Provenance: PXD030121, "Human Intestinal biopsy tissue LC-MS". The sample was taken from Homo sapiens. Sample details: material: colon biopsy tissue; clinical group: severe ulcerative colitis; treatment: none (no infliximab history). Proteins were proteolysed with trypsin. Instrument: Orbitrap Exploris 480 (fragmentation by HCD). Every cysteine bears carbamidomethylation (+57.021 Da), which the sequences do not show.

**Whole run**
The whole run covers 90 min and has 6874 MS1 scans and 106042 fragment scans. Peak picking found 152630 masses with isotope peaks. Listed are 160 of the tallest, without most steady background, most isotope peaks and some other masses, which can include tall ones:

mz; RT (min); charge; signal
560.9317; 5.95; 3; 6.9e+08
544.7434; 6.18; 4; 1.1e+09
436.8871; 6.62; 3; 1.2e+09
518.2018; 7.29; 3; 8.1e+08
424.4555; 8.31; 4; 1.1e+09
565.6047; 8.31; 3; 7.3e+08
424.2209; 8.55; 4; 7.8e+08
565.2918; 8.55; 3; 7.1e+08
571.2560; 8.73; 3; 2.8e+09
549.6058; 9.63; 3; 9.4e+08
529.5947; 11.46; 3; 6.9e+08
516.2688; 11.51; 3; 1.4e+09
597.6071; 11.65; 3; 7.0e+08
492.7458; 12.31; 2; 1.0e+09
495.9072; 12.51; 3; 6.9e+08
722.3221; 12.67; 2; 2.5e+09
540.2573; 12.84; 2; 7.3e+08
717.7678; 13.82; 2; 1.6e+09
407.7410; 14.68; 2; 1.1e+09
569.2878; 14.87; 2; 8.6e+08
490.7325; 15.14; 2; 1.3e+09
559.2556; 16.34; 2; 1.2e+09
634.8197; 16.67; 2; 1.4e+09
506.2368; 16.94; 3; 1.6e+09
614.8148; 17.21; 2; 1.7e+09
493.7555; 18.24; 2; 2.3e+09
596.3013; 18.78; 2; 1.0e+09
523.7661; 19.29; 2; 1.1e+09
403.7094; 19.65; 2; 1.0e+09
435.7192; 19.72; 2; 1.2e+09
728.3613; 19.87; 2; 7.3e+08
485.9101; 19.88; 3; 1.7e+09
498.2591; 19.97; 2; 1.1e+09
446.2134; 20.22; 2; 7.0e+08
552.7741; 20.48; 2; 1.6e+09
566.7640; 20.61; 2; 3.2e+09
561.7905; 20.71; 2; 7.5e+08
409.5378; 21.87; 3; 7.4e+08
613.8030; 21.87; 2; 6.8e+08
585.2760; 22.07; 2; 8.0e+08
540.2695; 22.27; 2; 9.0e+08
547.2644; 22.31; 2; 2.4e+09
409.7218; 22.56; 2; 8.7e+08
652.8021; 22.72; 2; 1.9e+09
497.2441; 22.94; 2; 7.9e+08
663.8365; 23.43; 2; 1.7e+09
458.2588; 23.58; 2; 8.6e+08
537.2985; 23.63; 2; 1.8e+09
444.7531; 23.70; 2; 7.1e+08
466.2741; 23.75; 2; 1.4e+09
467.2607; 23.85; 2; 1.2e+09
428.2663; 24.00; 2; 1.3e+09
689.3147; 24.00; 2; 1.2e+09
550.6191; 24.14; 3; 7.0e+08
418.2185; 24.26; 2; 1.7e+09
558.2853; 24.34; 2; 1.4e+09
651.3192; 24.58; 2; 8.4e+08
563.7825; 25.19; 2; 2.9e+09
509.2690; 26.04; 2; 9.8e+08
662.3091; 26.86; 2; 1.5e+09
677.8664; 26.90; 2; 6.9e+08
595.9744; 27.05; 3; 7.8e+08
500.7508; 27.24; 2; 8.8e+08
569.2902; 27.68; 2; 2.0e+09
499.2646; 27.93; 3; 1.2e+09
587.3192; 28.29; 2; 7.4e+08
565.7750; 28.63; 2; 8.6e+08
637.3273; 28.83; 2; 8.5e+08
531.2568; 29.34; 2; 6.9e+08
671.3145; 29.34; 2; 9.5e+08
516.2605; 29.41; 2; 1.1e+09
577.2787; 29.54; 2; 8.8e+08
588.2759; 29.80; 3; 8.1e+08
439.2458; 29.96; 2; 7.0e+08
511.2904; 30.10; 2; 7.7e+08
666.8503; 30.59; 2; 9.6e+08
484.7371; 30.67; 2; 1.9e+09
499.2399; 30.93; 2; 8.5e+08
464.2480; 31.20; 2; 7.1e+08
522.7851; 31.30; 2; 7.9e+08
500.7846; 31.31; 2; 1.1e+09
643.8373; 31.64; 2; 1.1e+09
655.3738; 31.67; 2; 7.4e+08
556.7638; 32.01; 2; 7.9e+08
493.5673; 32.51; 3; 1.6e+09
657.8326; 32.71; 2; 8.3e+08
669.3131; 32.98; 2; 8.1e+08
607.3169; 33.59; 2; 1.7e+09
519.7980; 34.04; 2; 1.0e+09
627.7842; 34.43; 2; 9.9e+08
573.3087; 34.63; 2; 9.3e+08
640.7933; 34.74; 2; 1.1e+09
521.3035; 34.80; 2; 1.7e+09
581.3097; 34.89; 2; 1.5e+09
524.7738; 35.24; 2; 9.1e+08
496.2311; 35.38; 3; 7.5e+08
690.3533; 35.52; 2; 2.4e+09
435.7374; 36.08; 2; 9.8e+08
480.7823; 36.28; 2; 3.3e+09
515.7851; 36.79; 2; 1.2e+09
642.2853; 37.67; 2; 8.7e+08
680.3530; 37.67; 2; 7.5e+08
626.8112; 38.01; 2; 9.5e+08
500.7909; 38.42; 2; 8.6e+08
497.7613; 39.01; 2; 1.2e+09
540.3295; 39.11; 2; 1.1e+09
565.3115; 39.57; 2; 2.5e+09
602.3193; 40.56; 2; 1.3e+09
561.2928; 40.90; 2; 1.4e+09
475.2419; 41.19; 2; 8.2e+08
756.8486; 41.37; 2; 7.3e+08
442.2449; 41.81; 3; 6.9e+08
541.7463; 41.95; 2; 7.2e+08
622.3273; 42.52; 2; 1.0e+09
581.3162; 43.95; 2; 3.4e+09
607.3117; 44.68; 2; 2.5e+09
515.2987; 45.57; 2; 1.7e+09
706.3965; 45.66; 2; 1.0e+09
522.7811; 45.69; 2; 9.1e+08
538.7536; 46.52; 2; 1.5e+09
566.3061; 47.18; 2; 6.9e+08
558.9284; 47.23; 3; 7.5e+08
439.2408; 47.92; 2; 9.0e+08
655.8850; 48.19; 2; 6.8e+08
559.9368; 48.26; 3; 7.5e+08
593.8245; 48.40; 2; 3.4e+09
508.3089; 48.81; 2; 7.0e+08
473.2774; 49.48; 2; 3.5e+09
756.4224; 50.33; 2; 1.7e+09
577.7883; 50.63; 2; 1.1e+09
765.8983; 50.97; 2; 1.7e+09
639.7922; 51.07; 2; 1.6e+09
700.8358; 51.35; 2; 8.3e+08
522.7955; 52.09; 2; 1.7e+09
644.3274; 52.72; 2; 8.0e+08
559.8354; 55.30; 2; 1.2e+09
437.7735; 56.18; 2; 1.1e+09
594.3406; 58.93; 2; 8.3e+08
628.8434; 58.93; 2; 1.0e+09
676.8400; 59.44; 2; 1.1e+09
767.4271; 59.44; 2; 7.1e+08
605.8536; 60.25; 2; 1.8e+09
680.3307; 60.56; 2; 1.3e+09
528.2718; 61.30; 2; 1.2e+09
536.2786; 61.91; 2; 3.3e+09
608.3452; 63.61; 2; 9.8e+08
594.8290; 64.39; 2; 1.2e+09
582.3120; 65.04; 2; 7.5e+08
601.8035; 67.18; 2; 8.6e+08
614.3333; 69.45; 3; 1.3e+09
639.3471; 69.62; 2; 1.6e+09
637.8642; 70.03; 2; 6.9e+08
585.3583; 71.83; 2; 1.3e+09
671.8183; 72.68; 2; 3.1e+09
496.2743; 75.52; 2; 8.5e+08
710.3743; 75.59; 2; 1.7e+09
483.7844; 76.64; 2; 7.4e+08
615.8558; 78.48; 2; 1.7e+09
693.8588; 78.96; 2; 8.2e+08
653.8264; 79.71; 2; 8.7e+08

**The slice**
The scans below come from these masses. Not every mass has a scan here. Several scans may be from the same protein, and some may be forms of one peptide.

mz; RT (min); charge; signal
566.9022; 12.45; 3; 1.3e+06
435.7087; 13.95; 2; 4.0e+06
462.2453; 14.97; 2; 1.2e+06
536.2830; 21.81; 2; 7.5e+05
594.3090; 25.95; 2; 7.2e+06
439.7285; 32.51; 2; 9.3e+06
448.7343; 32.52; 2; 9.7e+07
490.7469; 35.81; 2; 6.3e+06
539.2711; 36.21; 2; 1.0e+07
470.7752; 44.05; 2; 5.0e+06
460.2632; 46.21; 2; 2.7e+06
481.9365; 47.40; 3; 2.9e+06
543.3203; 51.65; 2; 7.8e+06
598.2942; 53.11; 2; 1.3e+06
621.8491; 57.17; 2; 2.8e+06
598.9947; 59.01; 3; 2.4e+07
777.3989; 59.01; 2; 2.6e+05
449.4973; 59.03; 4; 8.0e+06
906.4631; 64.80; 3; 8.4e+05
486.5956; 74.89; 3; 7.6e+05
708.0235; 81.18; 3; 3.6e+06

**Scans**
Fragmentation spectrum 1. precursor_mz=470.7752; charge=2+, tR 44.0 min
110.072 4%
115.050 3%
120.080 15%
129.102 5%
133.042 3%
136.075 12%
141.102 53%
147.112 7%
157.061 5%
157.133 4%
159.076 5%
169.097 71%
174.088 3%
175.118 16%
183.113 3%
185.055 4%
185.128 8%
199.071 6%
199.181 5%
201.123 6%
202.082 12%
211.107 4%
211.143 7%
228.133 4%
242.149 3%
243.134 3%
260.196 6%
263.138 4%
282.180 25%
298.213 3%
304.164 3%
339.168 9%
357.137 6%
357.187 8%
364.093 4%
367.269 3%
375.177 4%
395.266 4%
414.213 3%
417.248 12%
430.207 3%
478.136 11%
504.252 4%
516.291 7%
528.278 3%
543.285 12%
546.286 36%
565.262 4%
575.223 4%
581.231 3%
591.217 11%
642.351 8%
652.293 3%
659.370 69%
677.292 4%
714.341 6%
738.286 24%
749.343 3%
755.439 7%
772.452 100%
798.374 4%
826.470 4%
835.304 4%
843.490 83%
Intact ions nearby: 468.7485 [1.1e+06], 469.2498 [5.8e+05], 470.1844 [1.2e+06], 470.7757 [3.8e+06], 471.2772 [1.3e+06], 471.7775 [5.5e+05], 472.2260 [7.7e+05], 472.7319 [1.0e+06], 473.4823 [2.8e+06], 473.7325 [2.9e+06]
Assignment: PALLELER (0.99)
Interpreted peaks:
  175.118 y1
  304.164 y2
  417.248 y3
  546.286 y4
  659.370 y5
  772.452 y6
  843.490 y7
  169.097 b2
  282.180 b3
  395.266 b4
  528.278 y4-H2O
  826.470 y7-NH3
  141.102 a2
  367.269 a4
  157.133 internal AL-CO
  185.128 internal AL
  243.134 internal LE
  298.213 internal ALL

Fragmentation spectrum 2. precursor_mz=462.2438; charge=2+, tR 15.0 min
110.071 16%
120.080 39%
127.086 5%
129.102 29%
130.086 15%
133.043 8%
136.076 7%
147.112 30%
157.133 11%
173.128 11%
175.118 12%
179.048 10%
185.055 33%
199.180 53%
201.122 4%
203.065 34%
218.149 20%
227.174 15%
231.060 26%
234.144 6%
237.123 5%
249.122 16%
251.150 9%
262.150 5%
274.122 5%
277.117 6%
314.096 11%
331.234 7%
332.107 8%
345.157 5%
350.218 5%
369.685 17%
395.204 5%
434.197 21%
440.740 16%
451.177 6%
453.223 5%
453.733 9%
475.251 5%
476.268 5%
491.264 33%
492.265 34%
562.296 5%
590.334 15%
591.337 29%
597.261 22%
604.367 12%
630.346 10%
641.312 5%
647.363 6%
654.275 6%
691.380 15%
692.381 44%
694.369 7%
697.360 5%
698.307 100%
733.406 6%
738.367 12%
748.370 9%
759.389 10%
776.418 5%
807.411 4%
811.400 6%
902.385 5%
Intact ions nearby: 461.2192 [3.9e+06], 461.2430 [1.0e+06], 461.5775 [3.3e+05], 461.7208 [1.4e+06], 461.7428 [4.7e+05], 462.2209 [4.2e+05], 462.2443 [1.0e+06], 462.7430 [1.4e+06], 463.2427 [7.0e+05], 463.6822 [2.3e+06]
Assignment: FEK(carb)ELSK (0.75)
Interpreted peaks:
  147.112 y1
  234.144 y2
  476.268 y4
  647.363 y5
  776.418 y6
  277.117 b2
  129.102 y1-H2O
  130.086 y1-NH3
  630.346 y5-NH3
  759.389 y6-NH3
  249.122 a2
  453.733 precursor-NH3++
  120.080 immonium F

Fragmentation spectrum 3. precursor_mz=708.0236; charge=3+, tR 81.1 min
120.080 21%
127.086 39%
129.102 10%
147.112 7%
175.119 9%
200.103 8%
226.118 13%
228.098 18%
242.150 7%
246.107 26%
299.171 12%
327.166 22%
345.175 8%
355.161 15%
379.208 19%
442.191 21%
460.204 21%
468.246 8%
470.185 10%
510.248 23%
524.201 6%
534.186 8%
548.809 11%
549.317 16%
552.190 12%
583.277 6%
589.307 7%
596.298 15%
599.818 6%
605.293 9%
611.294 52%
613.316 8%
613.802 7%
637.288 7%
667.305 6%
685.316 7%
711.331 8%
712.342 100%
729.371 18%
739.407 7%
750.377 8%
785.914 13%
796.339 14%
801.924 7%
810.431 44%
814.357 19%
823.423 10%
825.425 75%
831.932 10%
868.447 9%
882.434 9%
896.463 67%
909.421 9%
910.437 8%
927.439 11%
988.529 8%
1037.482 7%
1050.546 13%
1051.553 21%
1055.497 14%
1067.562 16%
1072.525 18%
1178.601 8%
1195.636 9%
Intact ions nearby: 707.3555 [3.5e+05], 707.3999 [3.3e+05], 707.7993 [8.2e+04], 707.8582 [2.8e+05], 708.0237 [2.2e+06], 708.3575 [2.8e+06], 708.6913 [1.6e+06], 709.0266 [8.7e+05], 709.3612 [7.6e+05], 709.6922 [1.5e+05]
Assignment: SGTVDPQELQK(carb)ALTTMGFR (0.90)
Interpreted peaks:
  175.119 y1
  379.208 y3
  510.248 y4
  611.294 y5
  712.342 y6
  825.425 y7
  896.463 y8
  1067.562 y9
  831.932 y14++
  246.107 b3
  345.175 b4
  460.204 b5
  685.316 b7
  814.357 b8
  927.439 b9
  1055.497 b10
  613.802 b11++
  1050.546 y9-NH3
  1178.601 y10-NH3
  589.307 y10-H2O++
  823.423 y14-NH3++
  228.098 b3-H2O
  327.166 b4-H2O
  442.191 b5-H2O
  667.305 b7-H2O
  796.339 b8-H2O
  909.421 b9-H2O
  1037.482 b10-H2O
  605.293 b11-NH3++
  226.118 internal PQ
  242.150 internal LQ
  355.161 internal PQE
  468.246 internal PQEL
  470.185 internal DPQE
  596.298 internal PQELQ
  120.080 immonium F

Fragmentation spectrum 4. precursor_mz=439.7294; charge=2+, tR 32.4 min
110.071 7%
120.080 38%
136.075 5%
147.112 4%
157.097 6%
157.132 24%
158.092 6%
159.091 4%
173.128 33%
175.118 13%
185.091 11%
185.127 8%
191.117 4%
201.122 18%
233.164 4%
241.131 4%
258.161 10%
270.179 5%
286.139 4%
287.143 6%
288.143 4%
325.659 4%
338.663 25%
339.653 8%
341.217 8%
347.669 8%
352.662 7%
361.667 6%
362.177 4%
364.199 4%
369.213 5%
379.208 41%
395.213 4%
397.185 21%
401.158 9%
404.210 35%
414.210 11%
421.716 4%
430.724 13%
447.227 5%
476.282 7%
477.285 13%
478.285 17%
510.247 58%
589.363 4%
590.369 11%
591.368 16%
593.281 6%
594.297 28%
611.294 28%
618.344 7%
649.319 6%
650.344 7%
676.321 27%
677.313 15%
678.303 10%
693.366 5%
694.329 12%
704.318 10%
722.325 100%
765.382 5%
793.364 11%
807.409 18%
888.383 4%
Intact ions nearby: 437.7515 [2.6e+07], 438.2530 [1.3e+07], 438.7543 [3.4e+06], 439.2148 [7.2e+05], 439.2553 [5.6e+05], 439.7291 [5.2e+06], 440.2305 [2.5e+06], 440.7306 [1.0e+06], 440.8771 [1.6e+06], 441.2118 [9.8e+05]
Relative to scan 3, this peptide measures about 1243.60 Da lighter. Recurring here: that scan's y1, y3, y4 and y5.
Assignment: ALT(-h2o)TMGFR (0.85); else ALTT(-h2o)MGFR (0.05)
Interpreted peaks, taking the likeliest candidate:
  175.118 y1
  379.208 y3
  510.247 y4
  611.294 y5
  694.329 y6
  347.669 y6++
  807.409 y7
  404.210 y7++
  185.127 b2
  369.213 b4
  158.092 y1-NH3
  362.177 y3-NH3
  593.281 y5-H2O
  676.321 y6-H2O
  338.663 y6-H2O++
  157.132 a2
  341.217 a4
  430.724 precursor-H2O++
  157.097 internal T(-h2o)T-CO
  185.091 internal T(-h2o)T
  120.080 immonium F

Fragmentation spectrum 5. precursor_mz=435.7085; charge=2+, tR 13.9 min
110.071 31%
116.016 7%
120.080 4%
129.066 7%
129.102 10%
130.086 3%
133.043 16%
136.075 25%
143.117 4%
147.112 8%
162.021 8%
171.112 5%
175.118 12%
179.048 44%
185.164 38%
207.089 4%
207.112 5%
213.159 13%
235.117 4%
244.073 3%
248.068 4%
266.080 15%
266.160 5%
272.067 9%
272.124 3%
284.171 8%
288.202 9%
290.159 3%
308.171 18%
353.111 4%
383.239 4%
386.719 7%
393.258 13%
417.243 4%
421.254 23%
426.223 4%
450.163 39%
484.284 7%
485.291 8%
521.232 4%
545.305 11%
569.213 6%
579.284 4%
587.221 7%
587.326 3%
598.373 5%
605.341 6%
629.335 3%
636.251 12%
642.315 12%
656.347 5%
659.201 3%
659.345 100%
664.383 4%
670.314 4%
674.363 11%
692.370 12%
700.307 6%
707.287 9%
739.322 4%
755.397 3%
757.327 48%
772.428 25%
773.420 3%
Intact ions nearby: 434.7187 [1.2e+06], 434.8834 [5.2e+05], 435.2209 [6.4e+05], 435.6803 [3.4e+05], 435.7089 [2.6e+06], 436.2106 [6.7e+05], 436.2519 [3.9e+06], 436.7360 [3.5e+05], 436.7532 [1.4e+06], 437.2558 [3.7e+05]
Assignment: LGVHPTSC (0.90)
Interpreted peaks:
  179.048 y1
  266.080 y2
  700.307 y6
  757.327 y7
  171.112 b2
  605.341 b6
  692.370 b7
  248.068 y2-H2O
  739.322 y7-H2O
  587.326 b6-H2O
  674.363 b7-H2O
  143.117 a2
  110.071 immonium H
  133.043 immonium C(cam)

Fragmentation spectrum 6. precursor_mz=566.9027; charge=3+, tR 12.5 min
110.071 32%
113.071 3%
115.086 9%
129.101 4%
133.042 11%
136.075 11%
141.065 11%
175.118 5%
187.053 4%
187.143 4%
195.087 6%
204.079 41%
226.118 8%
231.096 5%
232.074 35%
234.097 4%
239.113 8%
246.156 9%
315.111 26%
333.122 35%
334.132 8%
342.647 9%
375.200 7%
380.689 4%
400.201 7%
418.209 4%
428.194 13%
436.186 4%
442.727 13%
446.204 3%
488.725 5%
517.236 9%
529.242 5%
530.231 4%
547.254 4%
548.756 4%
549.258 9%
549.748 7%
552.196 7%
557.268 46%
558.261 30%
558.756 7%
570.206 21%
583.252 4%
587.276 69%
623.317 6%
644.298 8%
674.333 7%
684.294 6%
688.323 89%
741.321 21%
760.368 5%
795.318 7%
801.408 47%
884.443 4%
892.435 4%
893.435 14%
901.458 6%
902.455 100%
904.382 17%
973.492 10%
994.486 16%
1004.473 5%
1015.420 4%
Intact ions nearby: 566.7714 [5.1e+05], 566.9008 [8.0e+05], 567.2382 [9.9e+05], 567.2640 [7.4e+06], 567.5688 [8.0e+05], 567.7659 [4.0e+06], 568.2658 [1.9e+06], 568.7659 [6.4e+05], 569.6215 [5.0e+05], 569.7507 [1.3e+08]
Assignment: CGHSQPQYGTFCEK (0.99)
Interpreted peaks:
  436.186 y3
  583.252 y4
  684.294 y5
  741.321 y6
  904.382 y7
  570.206 b5
  334.132 b6++
  795.318 b7
  129.101 y1-H2O
  552.196 b5-H2O
  133.042 a1
  110.071 immonium H
  136.075 immonium Y
Probable second peptide in the scan: CATITPDEAR/2 at m/z 567.26, with y1 175.118, b2 232.074, y2 246.156, b3 333.122, b4 446.204, b5 547.254, y5 587.276, y6 688.323, y7 801.408, y8 902.455, y9 973.492

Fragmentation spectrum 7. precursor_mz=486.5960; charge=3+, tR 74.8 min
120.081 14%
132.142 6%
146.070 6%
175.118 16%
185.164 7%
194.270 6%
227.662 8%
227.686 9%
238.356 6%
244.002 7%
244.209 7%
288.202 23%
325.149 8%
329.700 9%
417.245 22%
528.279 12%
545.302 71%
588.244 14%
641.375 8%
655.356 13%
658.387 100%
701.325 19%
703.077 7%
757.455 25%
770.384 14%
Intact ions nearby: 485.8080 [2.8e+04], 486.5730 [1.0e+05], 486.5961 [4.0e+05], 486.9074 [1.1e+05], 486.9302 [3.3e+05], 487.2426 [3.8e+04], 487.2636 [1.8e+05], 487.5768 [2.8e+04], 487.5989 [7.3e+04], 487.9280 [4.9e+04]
Assignment: MDQGVGLVLQELR (0.99)
Interpreted peaks:
  175.118 y1
  288.202 y2
  417.245 y3
  545.302 y4
  658.387 y5
  329.700 y5++
  757.455 y6
  588.244 b6
  701.325 b7
  528.279 y4-NH3
  655.356 y12-NH3++

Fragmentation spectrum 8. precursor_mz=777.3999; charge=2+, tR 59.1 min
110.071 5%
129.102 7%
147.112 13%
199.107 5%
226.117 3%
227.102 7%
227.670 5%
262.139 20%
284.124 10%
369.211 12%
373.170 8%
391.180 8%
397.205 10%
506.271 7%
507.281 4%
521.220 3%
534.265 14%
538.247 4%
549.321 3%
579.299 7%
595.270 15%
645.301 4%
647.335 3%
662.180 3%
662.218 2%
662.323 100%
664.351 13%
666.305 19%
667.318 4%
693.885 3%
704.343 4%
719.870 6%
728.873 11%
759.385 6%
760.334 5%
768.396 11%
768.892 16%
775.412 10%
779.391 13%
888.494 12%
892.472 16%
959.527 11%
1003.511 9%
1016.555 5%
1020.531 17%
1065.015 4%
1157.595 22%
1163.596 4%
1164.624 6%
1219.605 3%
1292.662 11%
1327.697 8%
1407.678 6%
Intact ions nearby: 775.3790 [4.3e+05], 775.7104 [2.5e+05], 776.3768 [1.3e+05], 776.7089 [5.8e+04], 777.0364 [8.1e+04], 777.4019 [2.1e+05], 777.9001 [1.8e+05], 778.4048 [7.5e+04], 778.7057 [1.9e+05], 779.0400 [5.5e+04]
Assignment: PEGLHQLLAGFEDK (0.99)
Interpreted peaks:
  147.112 y1
  262.139 y2
  391.180 y3
  538.247 y4
  595.270 y5
  666.305 y6
  779.391 y7
  892.472 y8
  1020.531 y9
  1157.595 y10
  579.299 y10++
  1327.697 y12
  664.351 y12++
  728.873 y13++
  227.102 b2
  284.124 b3
  397.205 b4
  534.265 b5
  662.323 b6
  775.412 b7
  888.494 b8
  959.527 b9
  1016.555 b10
  1292.662 b12
  1407.678 b13
  704.343 b13++
  129.102 y1-H2O
  373.170 y3-H2O
  521.220 y4-NH3
  1003.511 y9-NH3
  719.870 y13-H2O++
  645.301 b6-NH3
  199.107 a2
  369.211 a4
  506.271 a5
  768.396 precursor-H2O++
  768.892 precursor-NH3++
  110.071 immonium H

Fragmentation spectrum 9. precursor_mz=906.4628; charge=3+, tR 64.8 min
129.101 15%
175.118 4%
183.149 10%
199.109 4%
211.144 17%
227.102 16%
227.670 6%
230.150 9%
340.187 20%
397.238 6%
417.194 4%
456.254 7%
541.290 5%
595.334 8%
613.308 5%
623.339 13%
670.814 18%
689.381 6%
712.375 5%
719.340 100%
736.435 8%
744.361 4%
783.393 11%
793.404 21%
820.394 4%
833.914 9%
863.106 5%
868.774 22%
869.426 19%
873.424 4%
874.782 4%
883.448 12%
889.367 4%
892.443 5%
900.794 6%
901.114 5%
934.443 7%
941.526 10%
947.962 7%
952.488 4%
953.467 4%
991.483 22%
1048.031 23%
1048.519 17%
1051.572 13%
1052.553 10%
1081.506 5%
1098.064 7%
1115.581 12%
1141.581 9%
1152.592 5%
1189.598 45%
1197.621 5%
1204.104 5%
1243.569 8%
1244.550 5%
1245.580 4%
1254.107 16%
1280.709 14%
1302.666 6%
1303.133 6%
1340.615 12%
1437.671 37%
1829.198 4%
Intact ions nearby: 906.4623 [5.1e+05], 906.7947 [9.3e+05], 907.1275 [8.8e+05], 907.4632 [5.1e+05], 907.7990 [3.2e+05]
Assignment: LPEPSVLSEVTKPPPCLENSSPPSR (0.99)
Interpreted peaks:
  175.118 y1
  456.254 y4
  744.361 y7
  1243.569 y11
  1340.615 y12
  670.814 y12++
  1437.671 y13
  719.340 y13++
  783.393 y14++
  833.914 y15++
  883.448 y16++
  947.962 y17++
  991.483 y18++
  1048.031 y19++
  1189.598 y22++
  793.404 y22+++
  1254.107 y23++
  1302.666 y24++
  868.774 y24+++
  211.144 b2
  340.187 b3
  623.339 b6
  736.435 b7
  952.488 b9
  1051.572 b10
  1152.592 b11
  1280.709 b12
  689.381 b13++
  183.149 a2
  900.794 precursor-NH3+++
  199.109 internal PE-CO
  227.102 internal PE
  230.150 internal TK
  417.194 internal SEVT

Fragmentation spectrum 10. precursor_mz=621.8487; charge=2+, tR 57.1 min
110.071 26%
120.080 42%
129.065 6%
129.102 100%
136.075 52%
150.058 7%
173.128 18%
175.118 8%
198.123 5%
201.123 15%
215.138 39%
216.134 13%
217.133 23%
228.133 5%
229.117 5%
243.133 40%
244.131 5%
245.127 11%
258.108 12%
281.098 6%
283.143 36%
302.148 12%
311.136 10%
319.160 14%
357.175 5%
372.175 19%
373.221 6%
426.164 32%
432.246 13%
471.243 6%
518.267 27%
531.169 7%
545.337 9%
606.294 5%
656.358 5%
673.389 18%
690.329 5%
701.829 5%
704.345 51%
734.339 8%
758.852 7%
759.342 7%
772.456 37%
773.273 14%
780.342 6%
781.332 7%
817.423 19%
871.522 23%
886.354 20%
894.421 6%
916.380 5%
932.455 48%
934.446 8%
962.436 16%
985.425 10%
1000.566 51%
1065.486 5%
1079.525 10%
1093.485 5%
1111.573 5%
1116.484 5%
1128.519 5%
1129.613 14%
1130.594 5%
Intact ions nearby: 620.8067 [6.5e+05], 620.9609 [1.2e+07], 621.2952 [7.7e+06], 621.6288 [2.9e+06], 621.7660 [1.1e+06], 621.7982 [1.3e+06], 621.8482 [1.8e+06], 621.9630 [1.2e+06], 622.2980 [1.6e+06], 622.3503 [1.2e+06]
Assignment: LEEVVQILGDK (0.99)
Interpreted peaks:
  319.160 y3
  432.246 y4
  545.337 y5
  673.389 y6
  772.456 y7
  871.522 y8
  1000.566 y9
  1129.613 y10
  243.133 b2
  372.175 b3
  471.243 b4
  129.102 y1-H2O
  244.131 y2-H2O
  656.358 y6-NH3
  215.138 a2

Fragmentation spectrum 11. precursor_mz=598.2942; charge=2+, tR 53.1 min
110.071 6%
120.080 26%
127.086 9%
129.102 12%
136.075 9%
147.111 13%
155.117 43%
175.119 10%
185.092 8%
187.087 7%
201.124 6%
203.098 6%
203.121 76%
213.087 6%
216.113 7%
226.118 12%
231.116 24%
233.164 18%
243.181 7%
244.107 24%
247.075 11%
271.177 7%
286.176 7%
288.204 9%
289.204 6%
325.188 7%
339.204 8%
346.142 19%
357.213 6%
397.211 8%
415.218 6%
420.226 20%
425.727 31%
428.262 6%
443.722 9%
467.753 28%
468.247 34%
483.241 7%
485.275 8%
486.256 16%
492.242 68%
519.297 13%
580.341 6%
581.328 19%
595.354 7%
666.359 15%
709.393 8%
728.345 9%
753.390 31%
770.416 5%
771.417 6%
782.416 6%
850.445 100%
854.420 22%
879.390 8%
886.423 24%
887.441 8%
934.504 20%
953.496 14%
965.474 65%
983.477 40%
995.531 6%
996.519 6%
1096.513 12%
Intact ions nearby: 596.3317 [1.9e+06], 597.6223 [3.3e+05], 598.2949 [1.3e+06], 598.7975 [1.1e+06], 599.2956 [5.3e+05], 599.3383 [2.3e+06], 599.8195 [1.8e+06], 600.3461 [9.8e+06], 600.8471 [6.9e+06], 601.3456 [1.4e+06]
Assignment: VMDPSFKM(ox)PK (0.65); else VDMPSFKM(ox)PK (0.10)
Interpreted peaks, taking the likeliest candidate:
  147.111 y1
  519.297 y4
  666.359 y5
  753.390 y6
  850.445 y7
  425.727 y7++
  965.474 y8
  483.241 y8++
  1096.513 y9
  231.116 b2
  346.142 b3
  129.102 y1-H2O
  203.121 a2
  120.080 immonium F

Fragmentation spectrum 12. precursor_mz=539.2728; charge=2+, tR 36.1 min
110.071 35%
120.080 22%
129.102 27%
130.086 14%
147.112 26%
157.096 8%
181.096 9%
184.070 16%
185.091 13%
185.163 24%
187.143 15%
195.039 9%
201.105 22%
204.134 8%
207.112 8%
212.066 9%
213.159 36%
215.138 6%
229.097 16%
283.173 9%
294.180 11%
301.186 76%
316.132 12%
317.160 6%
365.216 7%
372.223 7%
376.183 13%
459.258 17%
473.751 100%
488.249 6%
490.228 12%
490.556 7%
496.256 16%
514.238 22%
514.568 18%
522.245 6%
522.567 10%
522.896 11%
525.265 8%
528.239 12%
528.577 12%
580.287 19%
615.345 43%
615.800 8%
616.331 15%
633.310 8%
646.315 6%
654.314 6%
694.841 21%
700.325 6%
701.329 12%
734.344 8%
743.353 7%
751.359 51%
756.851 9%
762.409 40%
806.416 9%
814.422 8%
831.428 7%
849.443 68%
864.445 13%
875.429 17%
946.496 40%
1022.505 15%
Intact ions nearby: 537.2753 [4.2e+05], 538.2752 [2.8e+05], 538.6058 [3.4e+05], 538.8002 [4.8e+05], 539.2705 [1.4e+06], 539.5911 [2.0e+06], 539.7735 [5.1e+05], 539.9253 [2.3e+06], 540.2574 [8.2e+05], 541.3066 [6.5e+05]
Assignment: MPSFGVSAPGK (0.99)
Interpreted peaks:
  147.112 y1
  204.134 y2
  301.186 y3
  372.223 y4
  459.258 y5
  615.345 y7
  762.409 y8
  849.443 y9
  946.496 y10
  473.751 y10++
  229.097 b2
  316.132 b3
  129.102 y1-H2O
  130.086 y1-NH3
  283.173 y3-H2O
  831.428 y9-H2O
  201.105 a2
  157.096 internal GV
  185.091 internal PS
  488.249 internal PSFGV
  120.080 immonium F

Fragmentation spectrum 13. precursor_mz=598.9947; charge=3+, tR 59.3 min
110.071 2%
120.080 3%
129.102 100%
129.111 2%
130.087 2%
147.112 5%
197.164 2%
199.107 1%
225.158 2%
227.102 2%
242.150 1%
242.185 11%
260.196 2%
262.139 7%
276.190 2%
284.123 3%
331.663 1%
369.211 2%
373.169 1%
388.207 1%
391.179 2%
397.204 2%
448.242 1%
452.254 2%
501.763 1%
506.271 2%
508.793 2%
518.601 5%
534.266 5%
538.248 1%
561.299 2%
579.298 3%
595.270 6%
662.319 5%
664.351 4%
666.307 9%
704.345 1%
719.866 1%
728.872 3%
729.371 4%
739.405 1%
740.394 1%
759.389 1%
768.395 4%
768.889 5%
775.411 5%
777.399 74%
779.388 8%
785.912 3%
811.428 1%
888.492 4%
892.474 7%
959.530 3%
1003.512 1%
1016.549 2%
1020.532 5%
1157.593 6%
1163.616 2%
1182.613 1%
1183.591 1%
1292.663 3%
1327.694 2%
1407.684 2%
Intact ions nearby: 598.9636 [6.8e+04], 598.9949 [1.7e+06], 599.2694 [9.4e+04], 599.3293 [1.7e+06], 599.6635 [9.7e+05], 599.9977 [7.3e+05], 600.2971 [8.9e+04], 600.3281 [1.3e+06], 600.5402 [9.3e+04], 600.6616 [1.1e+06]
Compared with scan 8, this peptide measures about 241.18 Da heavier. The peaks in common include that scan's y7, y8, y9, y10, y10++, y12, y12++ and y13++.
Assignment: LKPEGLHQLLAGFEDK (0.99)
Interpreted peaks:
  147.112 y1
  262.139 y2
  391.179 y3
  538.248 y4
  595.270 y5
  666.307 y6
  779.388 y7
  892.474 y8
  1020.532 y9
  1157.593 y10
  579.298 y10++
  1327.694 y12
  664.351 y12++
  728.872 y13++
  777.399 y14++
  518.601 y14+++
  561.299 y15+++
  242.185 b2
  452.254 b8++
  508.793 b9++
  129.102 y1-H2O
  130.087 y1-NH3
  373.169 y3-H2O
  1003.512 y9-NH3
  501.763 y9-H2O++
  719.866 y13-H2O++
  768.395 y14-H2O++
  768.889 y14-NH3++
  225.158 b2-NH3
  199.107 internal PE-CO
  227.102 internal PE
  242.150 internal QL
  284.123 internal PEG
  397.204 internal PEGL
  534.266 internal PEGLH
  662.319 internal PEGLHQ
  110.071 immonium H
  120.080 immonium F
  729.371 y13++ isotope

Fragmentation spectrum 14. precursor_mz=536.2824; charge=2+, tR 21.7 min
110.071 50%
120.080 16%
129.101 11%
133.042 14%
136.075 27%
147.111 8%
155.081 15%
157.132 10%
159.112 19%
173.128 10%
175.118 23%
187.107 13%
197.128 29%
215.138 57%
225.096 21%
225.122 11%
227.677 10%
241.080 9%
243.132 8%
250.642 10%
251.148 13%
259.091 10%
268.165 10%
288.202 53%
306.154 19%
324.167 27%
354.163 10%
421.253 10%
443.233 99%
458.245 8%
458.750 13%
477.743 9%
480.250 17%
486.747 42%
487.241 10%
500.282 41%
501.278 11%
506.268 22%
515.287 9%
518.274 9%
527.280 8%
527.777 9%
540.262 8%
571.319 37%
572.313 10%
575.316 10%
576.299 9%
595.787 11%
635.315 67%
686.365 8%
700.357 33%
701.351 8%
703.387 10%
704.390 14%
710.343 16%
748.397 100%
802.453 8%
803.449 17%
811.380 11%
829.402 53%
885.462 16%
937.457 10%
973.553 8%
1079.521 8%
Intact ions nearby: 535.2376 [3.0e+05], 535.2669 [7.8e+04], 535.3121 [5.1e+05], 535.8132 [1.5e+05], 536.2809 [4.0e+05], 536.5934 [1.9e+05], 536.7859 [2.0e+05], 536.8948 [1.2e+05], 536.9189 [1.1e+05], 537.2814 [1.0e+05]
Assignment: VSHLESMLR (0.99)
Interpreted peaks:
  175.118 y1
  288.202 y2
  506.268 y4
  635.315 y5
  748.397 y6
  885.462 y7
  443.233 y7++
  486.747 y8++
  187.107 b2
  324.167 b3
  477.743 y8-H2O++
  306.154 b3-H2O
  159.112 a2
  527.280 precursor-H2O++
  215.138 internal LE-CO
  225.096 internal SH
  225.122 internal LE-H2O
  243.132 internal LE
  251.148 internal HL
  110.071 immonium H
  527.777 precursor-H2O++ isotope

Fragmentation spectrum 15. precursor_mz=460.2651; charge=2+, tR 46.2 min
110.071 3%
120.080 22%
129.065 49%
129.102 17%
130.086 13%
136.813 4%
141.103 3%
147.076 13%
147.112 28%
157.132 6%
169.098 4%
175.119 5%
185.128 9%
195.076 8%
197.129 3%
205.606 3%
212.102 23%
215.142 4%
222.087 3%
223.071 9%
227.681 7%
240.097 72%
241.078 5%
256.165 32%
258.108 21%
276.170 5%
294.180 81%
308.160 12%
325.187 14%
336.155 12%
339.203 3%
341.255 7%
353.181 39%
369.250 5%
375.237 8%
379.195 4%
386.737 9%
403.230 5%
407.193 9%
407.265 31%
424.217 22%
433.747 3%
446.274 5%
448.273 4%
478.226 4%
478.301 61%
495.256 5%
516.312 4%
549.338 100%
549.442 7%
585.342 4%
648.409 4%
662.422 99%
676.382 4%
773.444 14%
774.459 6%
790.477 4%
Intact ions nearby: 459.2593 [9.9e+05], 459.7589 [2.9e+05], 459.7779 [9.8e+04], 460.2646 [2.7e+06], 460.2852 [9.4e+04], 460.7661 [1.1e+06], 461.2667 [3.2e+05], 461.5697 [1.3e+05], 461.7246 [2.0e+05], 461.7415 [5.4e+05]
Assignment: EQLAAIFK (0.99)
Interpreted peaks:
  147.112 y1
  294.180 y2
  407.265 y3
  478.301 y4
  549.338 y5
  662.422 y6
  790.477 y7
  258.108 b2
  129.102 y1-H2O
  130.086 y1-NH3
  276.170 y2-H2O
  240.097 b2-H2O
  241.078 b2-NH3
  353.181 b3-H2O
  424.217 b4-H2O
  495.256 b5-H2O
  157.132 internal LA-CO
  185.128 internal LA
  256.165 internal LAA
  369.250 internal LAAI
  403.230 internal AAIF
  120.080 immonium F

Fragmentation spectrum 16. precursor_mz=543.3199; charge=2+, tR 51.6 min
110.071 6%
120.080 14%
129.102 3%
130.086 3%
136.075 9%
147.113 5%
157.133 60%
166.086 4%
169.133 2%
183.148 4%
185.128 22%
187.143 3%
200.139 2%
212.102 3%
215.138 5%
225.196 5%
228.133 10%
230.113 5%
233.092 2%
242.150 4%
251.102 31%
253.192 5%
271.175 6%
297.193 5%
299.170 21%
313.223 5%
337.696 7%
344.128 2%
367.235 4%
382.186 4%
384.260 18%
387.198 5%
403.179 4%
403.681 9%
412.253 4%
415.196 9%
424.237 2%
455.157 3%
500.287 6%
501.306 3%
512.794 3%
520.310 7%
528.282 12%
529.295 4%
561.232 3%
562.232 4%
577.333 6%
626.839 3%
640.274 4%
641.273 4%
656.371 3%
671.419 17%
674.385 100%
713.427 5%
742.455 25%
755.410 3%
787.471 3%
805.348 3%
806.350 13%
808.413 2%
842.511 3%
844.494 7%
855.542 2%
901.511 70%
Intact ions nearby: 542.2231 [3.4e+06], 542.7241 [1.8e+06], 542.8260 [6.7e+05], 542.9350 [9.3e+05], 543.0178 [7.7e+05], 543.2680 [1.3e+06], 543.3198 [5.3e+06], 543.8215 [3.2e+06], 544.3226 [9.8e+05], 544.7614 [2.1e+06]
Assignment: ALGGLPGPYIK (0.99)
Interpreted peaks:
  147.113 y1
  520.310 y4
  577.333 y5
  674.385 y6
  337.696 y6++
  787.471 y7
  844.494 y8
  901.511 y9
  185.128 b2
  242.150 b3
  299.170 b4
  412.253 b5
  129.102 y1-H2O
  130.086 y1-NH3
  157.133 a2
  271.175 a4
  384.260 a5
  228.133 internal LGG
  415.196 internal PGPY
  528.282 internal PGPYI
  136.075 immonium Y

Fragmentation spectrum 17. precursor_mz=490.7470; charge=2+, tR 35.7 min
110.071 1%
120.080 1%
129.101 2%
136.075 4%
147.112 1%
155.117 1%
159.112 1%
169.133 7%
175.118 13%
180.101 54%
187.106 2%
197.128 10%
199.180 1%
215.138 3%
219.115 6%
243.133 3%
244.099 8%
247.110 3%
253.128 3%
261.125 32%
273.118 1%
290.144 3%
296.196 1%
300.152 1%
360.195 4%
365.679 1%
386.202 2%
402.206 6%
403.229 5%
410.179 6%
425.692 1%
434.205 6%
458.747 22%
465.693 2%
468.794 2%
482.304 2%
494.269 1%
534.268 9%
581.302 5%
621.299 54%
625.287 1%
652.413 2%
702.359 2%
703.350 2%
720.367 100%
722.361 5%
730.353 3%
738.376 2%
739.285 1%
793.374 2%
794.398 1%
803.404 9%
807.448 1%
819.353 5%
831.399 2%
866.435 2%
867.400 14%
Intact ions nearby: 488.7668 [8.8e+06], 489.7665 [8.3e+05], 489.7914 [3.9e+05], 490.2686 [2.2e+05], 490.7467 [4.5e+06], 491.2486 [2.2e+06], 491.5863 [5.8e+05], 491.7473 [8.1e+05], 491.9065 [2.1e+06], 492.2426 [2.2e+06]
Assignment: LM(ox)VSMLDR (0.99)
Interpreted peaks:
  175.118 y1
  290.144 y2
  403.229 y3
  534.268 y4
  621.299 y5
  720.367 y6
  867.400 y7
  434.205 y7++
  261.125 b2
  360.195 b3
  273.118 y2-NH3
  386.202 y3-NH3
  702.359 y6-H2O
  803.404 y7-CH4SO
  402.206 y7-CH4SO++
  425.692 y7-NH3++
  197.128 b2-CH4SO
  296.196 b3-CH4SO
  458.747 precursor-CH4SO++
  159.112 internal VS-CO
  187.106 internal VS
  219.115 internal M(ox)V-CO
  247.110 internal M(ox)V

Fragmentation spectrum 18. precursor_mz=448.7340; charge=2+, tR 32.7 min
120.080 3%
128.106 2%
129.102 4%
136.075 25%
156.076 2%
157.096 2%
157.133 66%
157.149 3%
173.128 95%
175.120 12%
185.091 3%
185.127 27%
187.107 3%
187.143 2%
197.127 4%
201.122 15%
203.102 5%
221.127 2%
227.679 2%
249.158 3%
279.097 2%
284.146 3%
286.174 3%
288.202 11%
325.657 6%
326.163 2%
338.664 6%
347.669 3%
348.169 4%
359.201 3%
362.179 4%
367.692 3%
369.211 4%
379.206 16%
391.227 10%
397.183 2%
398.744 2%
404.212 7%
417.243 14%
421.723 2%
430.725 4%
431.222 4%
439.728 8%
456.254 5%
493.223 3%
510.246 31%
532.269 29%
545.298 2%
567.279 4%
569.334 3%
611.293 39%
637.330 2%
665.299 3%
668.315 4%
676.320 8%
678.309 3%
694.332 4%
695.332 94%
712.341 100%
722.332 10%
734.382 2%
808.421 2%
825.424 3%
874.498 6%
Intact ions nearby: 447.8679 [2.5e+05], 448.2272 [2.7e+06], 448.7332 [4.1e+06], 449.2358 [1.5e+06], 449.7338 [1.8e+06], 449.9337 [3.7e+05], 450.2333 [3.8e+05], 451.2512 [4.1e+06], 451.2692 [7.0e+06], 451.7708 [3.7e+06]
Against scan 4, this peptide measures about 18.01 Da heavier. Shared peaks include scan 4's b2, y1, y3, y4 and y5. Shifted by that mass: scan 4's y6 to 712.341, y7 to 825.424.
Assignment: ALTTMGFR (0.99)
Interpreted peaks:
  175.120 y1
  379.206 y3
  510.246 y4
  611.293 y5
  712.341 y6
  825.424 y7
  185.127 b2
  286.174 b3
  362.179 y3-NH3
  493.223 y4-NH3
  694.332 y6-H2O
  347.669 y6-H2O++
  404.212 y7-H2O++
  369.211 b4-H2O
  157.133 a2
  439.728 precursor-H2O++
  185.091 internal TT-H2O
  203.102 internal TT
  120.080 immonium F

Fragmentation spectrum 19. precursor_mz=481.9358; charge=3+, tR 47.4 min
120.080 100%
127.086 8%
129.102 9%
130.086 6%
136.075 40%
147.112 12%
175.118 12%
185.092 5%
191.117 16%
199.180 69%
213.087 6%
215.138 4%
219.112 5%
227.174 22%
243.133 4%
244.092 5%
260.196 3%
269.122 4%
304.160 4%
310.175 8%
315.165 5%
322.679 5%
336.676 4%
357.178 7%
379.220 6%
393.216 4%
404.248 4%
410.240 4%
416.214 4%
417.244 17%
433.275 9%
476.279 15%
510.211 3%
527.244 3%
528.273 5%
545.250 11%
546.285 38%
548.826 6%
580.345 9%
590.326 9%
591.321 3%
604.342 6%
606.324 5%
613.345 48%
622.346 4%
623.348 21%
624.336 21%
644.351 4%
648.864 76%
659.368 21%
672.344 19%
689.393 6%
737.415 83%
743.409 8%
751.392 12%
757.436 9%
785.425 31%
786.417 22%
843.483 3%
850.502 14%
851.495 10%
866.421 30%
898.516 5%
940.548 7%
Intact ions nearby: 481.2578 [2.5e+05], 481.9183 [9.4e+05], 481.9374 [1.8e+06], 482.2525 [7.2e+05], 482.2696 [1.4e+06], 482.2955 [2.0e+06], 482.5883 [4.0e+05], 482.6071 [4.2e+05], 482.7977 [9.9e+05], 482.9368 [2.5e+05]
Compared with scan 1, the neutral mass is about 503.25 Da heavier. The peaks in common include scan 1's y1, y2, y3, y4, y5 and y7. Shifted by that mass: scan 1's b2 to 672.344 (b6 here), b3 to 785.425 (b7 here), b4 to 898.516 (b8 here).
Assignment: FAERPALLELER (0.99)
Interpreted peaks:
  175.118 y1
  304.160 y2
  417.244 y3
  546.285 y4
  659.368 y5
  843.483 y7
  940.548 y8
  548.826 y9++
  613.345 y10++
  648.864 y11++
  219.112 b2
  672.344 b6
  336.676 b6++
  785.425 b7
  393.216 b7++
  898.516 b8
  528.273 y4-H2O
  604.342 y10-H2O++
  191.117 a2
  644.351 a6
  757.436 a7
  199.180 internal LL-CO
  215.138 internal LE-CO
  227.174 internal LL
  243.133 internal LE
  120.080 immonium F

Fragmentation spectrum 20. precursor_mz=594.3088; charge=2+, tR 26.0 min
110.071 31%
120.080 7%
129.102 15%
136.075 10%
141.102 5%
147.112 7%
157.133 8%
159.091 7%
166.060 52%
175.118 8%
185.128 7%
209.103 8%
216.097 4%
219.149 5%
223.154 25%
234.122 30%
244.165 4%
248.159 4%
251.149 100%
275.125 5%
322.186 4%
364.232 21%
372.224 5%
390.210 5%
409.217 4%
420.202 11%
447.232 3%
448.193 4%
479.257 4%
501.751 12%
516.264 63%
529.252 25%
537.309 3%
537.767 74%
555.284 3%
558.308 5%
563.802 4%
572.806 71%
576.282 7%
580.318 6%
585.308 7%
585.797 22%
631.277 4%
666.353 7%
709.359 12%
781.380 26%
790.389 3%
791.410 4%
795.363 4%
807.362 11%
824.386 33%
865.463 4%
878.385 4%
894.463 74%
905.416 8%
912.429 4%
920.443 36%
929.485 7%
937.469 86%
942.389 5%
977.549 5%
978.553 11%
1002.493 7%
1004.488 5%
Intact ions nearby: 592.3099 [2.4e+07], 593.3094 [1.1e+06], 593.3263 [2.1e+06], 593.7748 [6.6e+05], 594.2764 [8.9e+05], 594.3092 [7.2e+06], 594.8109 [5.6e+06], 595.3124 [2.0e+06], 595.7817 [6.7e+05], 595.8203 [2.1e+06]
Assignment: IHLDEK(carb)SFR (0.90)
Interpreted peaks:
  175.118 y1
  322.186 y2
  409.217 y3
  580.318 y4
  709.359 y5
  824.386 y6
  937.469 y7
  537.767 y8++
  251.149 b2
  364.232 b3
  479.257 b4
  807.362 y6-NH3
  920.443 y7-NH3
  529.252 y8-NH3++
  223.154 a2
  585.308 precursor-H2O++
  585.797 precursor-NH3++
  110.071 immonium H
  120.080 immonium F

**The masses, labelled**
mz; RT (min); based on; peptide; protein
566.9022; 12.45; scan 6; CGHSQPQYGTFCEK; SGSH
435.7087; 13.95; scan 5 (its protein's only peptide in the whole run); LGVHPTSC; LDHC (rests on one peptide)
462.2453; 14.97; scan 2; FEK(carb)ELSK (uncertain); OLFM4, if the peptide is right
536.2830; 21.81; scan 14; VSHLESMLR; SIPA1
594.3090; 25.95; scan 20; IHLDEK(carb)SFR; TALDO1
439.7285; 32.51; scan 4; ALT(-h2o)TMGFR (site uncertain); SRI
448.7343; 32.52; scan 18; ALTTMGFR; SRI
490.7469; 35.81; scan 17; LM(ox)VSMLDR; SRI
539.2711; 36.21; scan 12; MPSFGVSAPGK; AHNAK2
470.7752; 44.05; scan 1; PALLELER; PPP1R12C
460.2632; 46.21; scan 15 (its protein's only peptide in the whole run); EQLAAIFK; MXRA7 (rests on one peptide)
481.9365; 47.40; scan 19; FAERPALLELER; PPP1R12C
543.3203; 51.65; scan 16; ALGGLPGPYIK; ITPA
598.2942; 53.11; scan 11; VMDPSFKM(ox)PK (uncertain); -
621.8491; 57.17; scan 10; LEEVVQILGDK; ITPA
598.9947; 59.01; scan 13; LKPEGLHQLLAGFEDK; ITPA
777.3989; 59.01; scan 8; PEGLHQLLAGFEDK; ITPA
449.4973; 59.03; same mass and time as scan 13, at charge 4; LKPEGLHQLLAGFEDK; ITPA
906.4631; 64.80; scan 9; LPEPSVLSEVTKPPPCLENSSPPSR; PPP1R12C
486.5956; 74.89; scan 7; MDQGVGLVLQELR; SGSH
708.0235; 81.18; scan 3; SGTVDPQELQK(carb)ALTTMGFR; SRI

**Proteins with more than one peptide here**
- Scans 1, 9 and 19: 3 peptides of Protein phosphatase 1 regulatory subunit 12C (PPP1R12C, Q9BZL4). These scans cover residues 479-503 and 725-736 of its 782 residues.
- Scans 3, 4, 17 and 18: 3 peptides of Sorcin (SRI, P30626). These scans cover residues 77-84 and 117-135 of its 198 residues.
- Scans 6 and 7: 2 peptides of N-sulphoglucosamine sulphohydrolase (SGSH, P51688). These scans cover residues 183-196 and 246-258 of its 502 residues.
- Scans 8, 10, 13 and 16: 4 peptides of Inosine triphosphate pyrophosphatase (ITPA, Q9BY32). These scans cover residues 20-30, 79-89 and 95-110 of its 194 residues.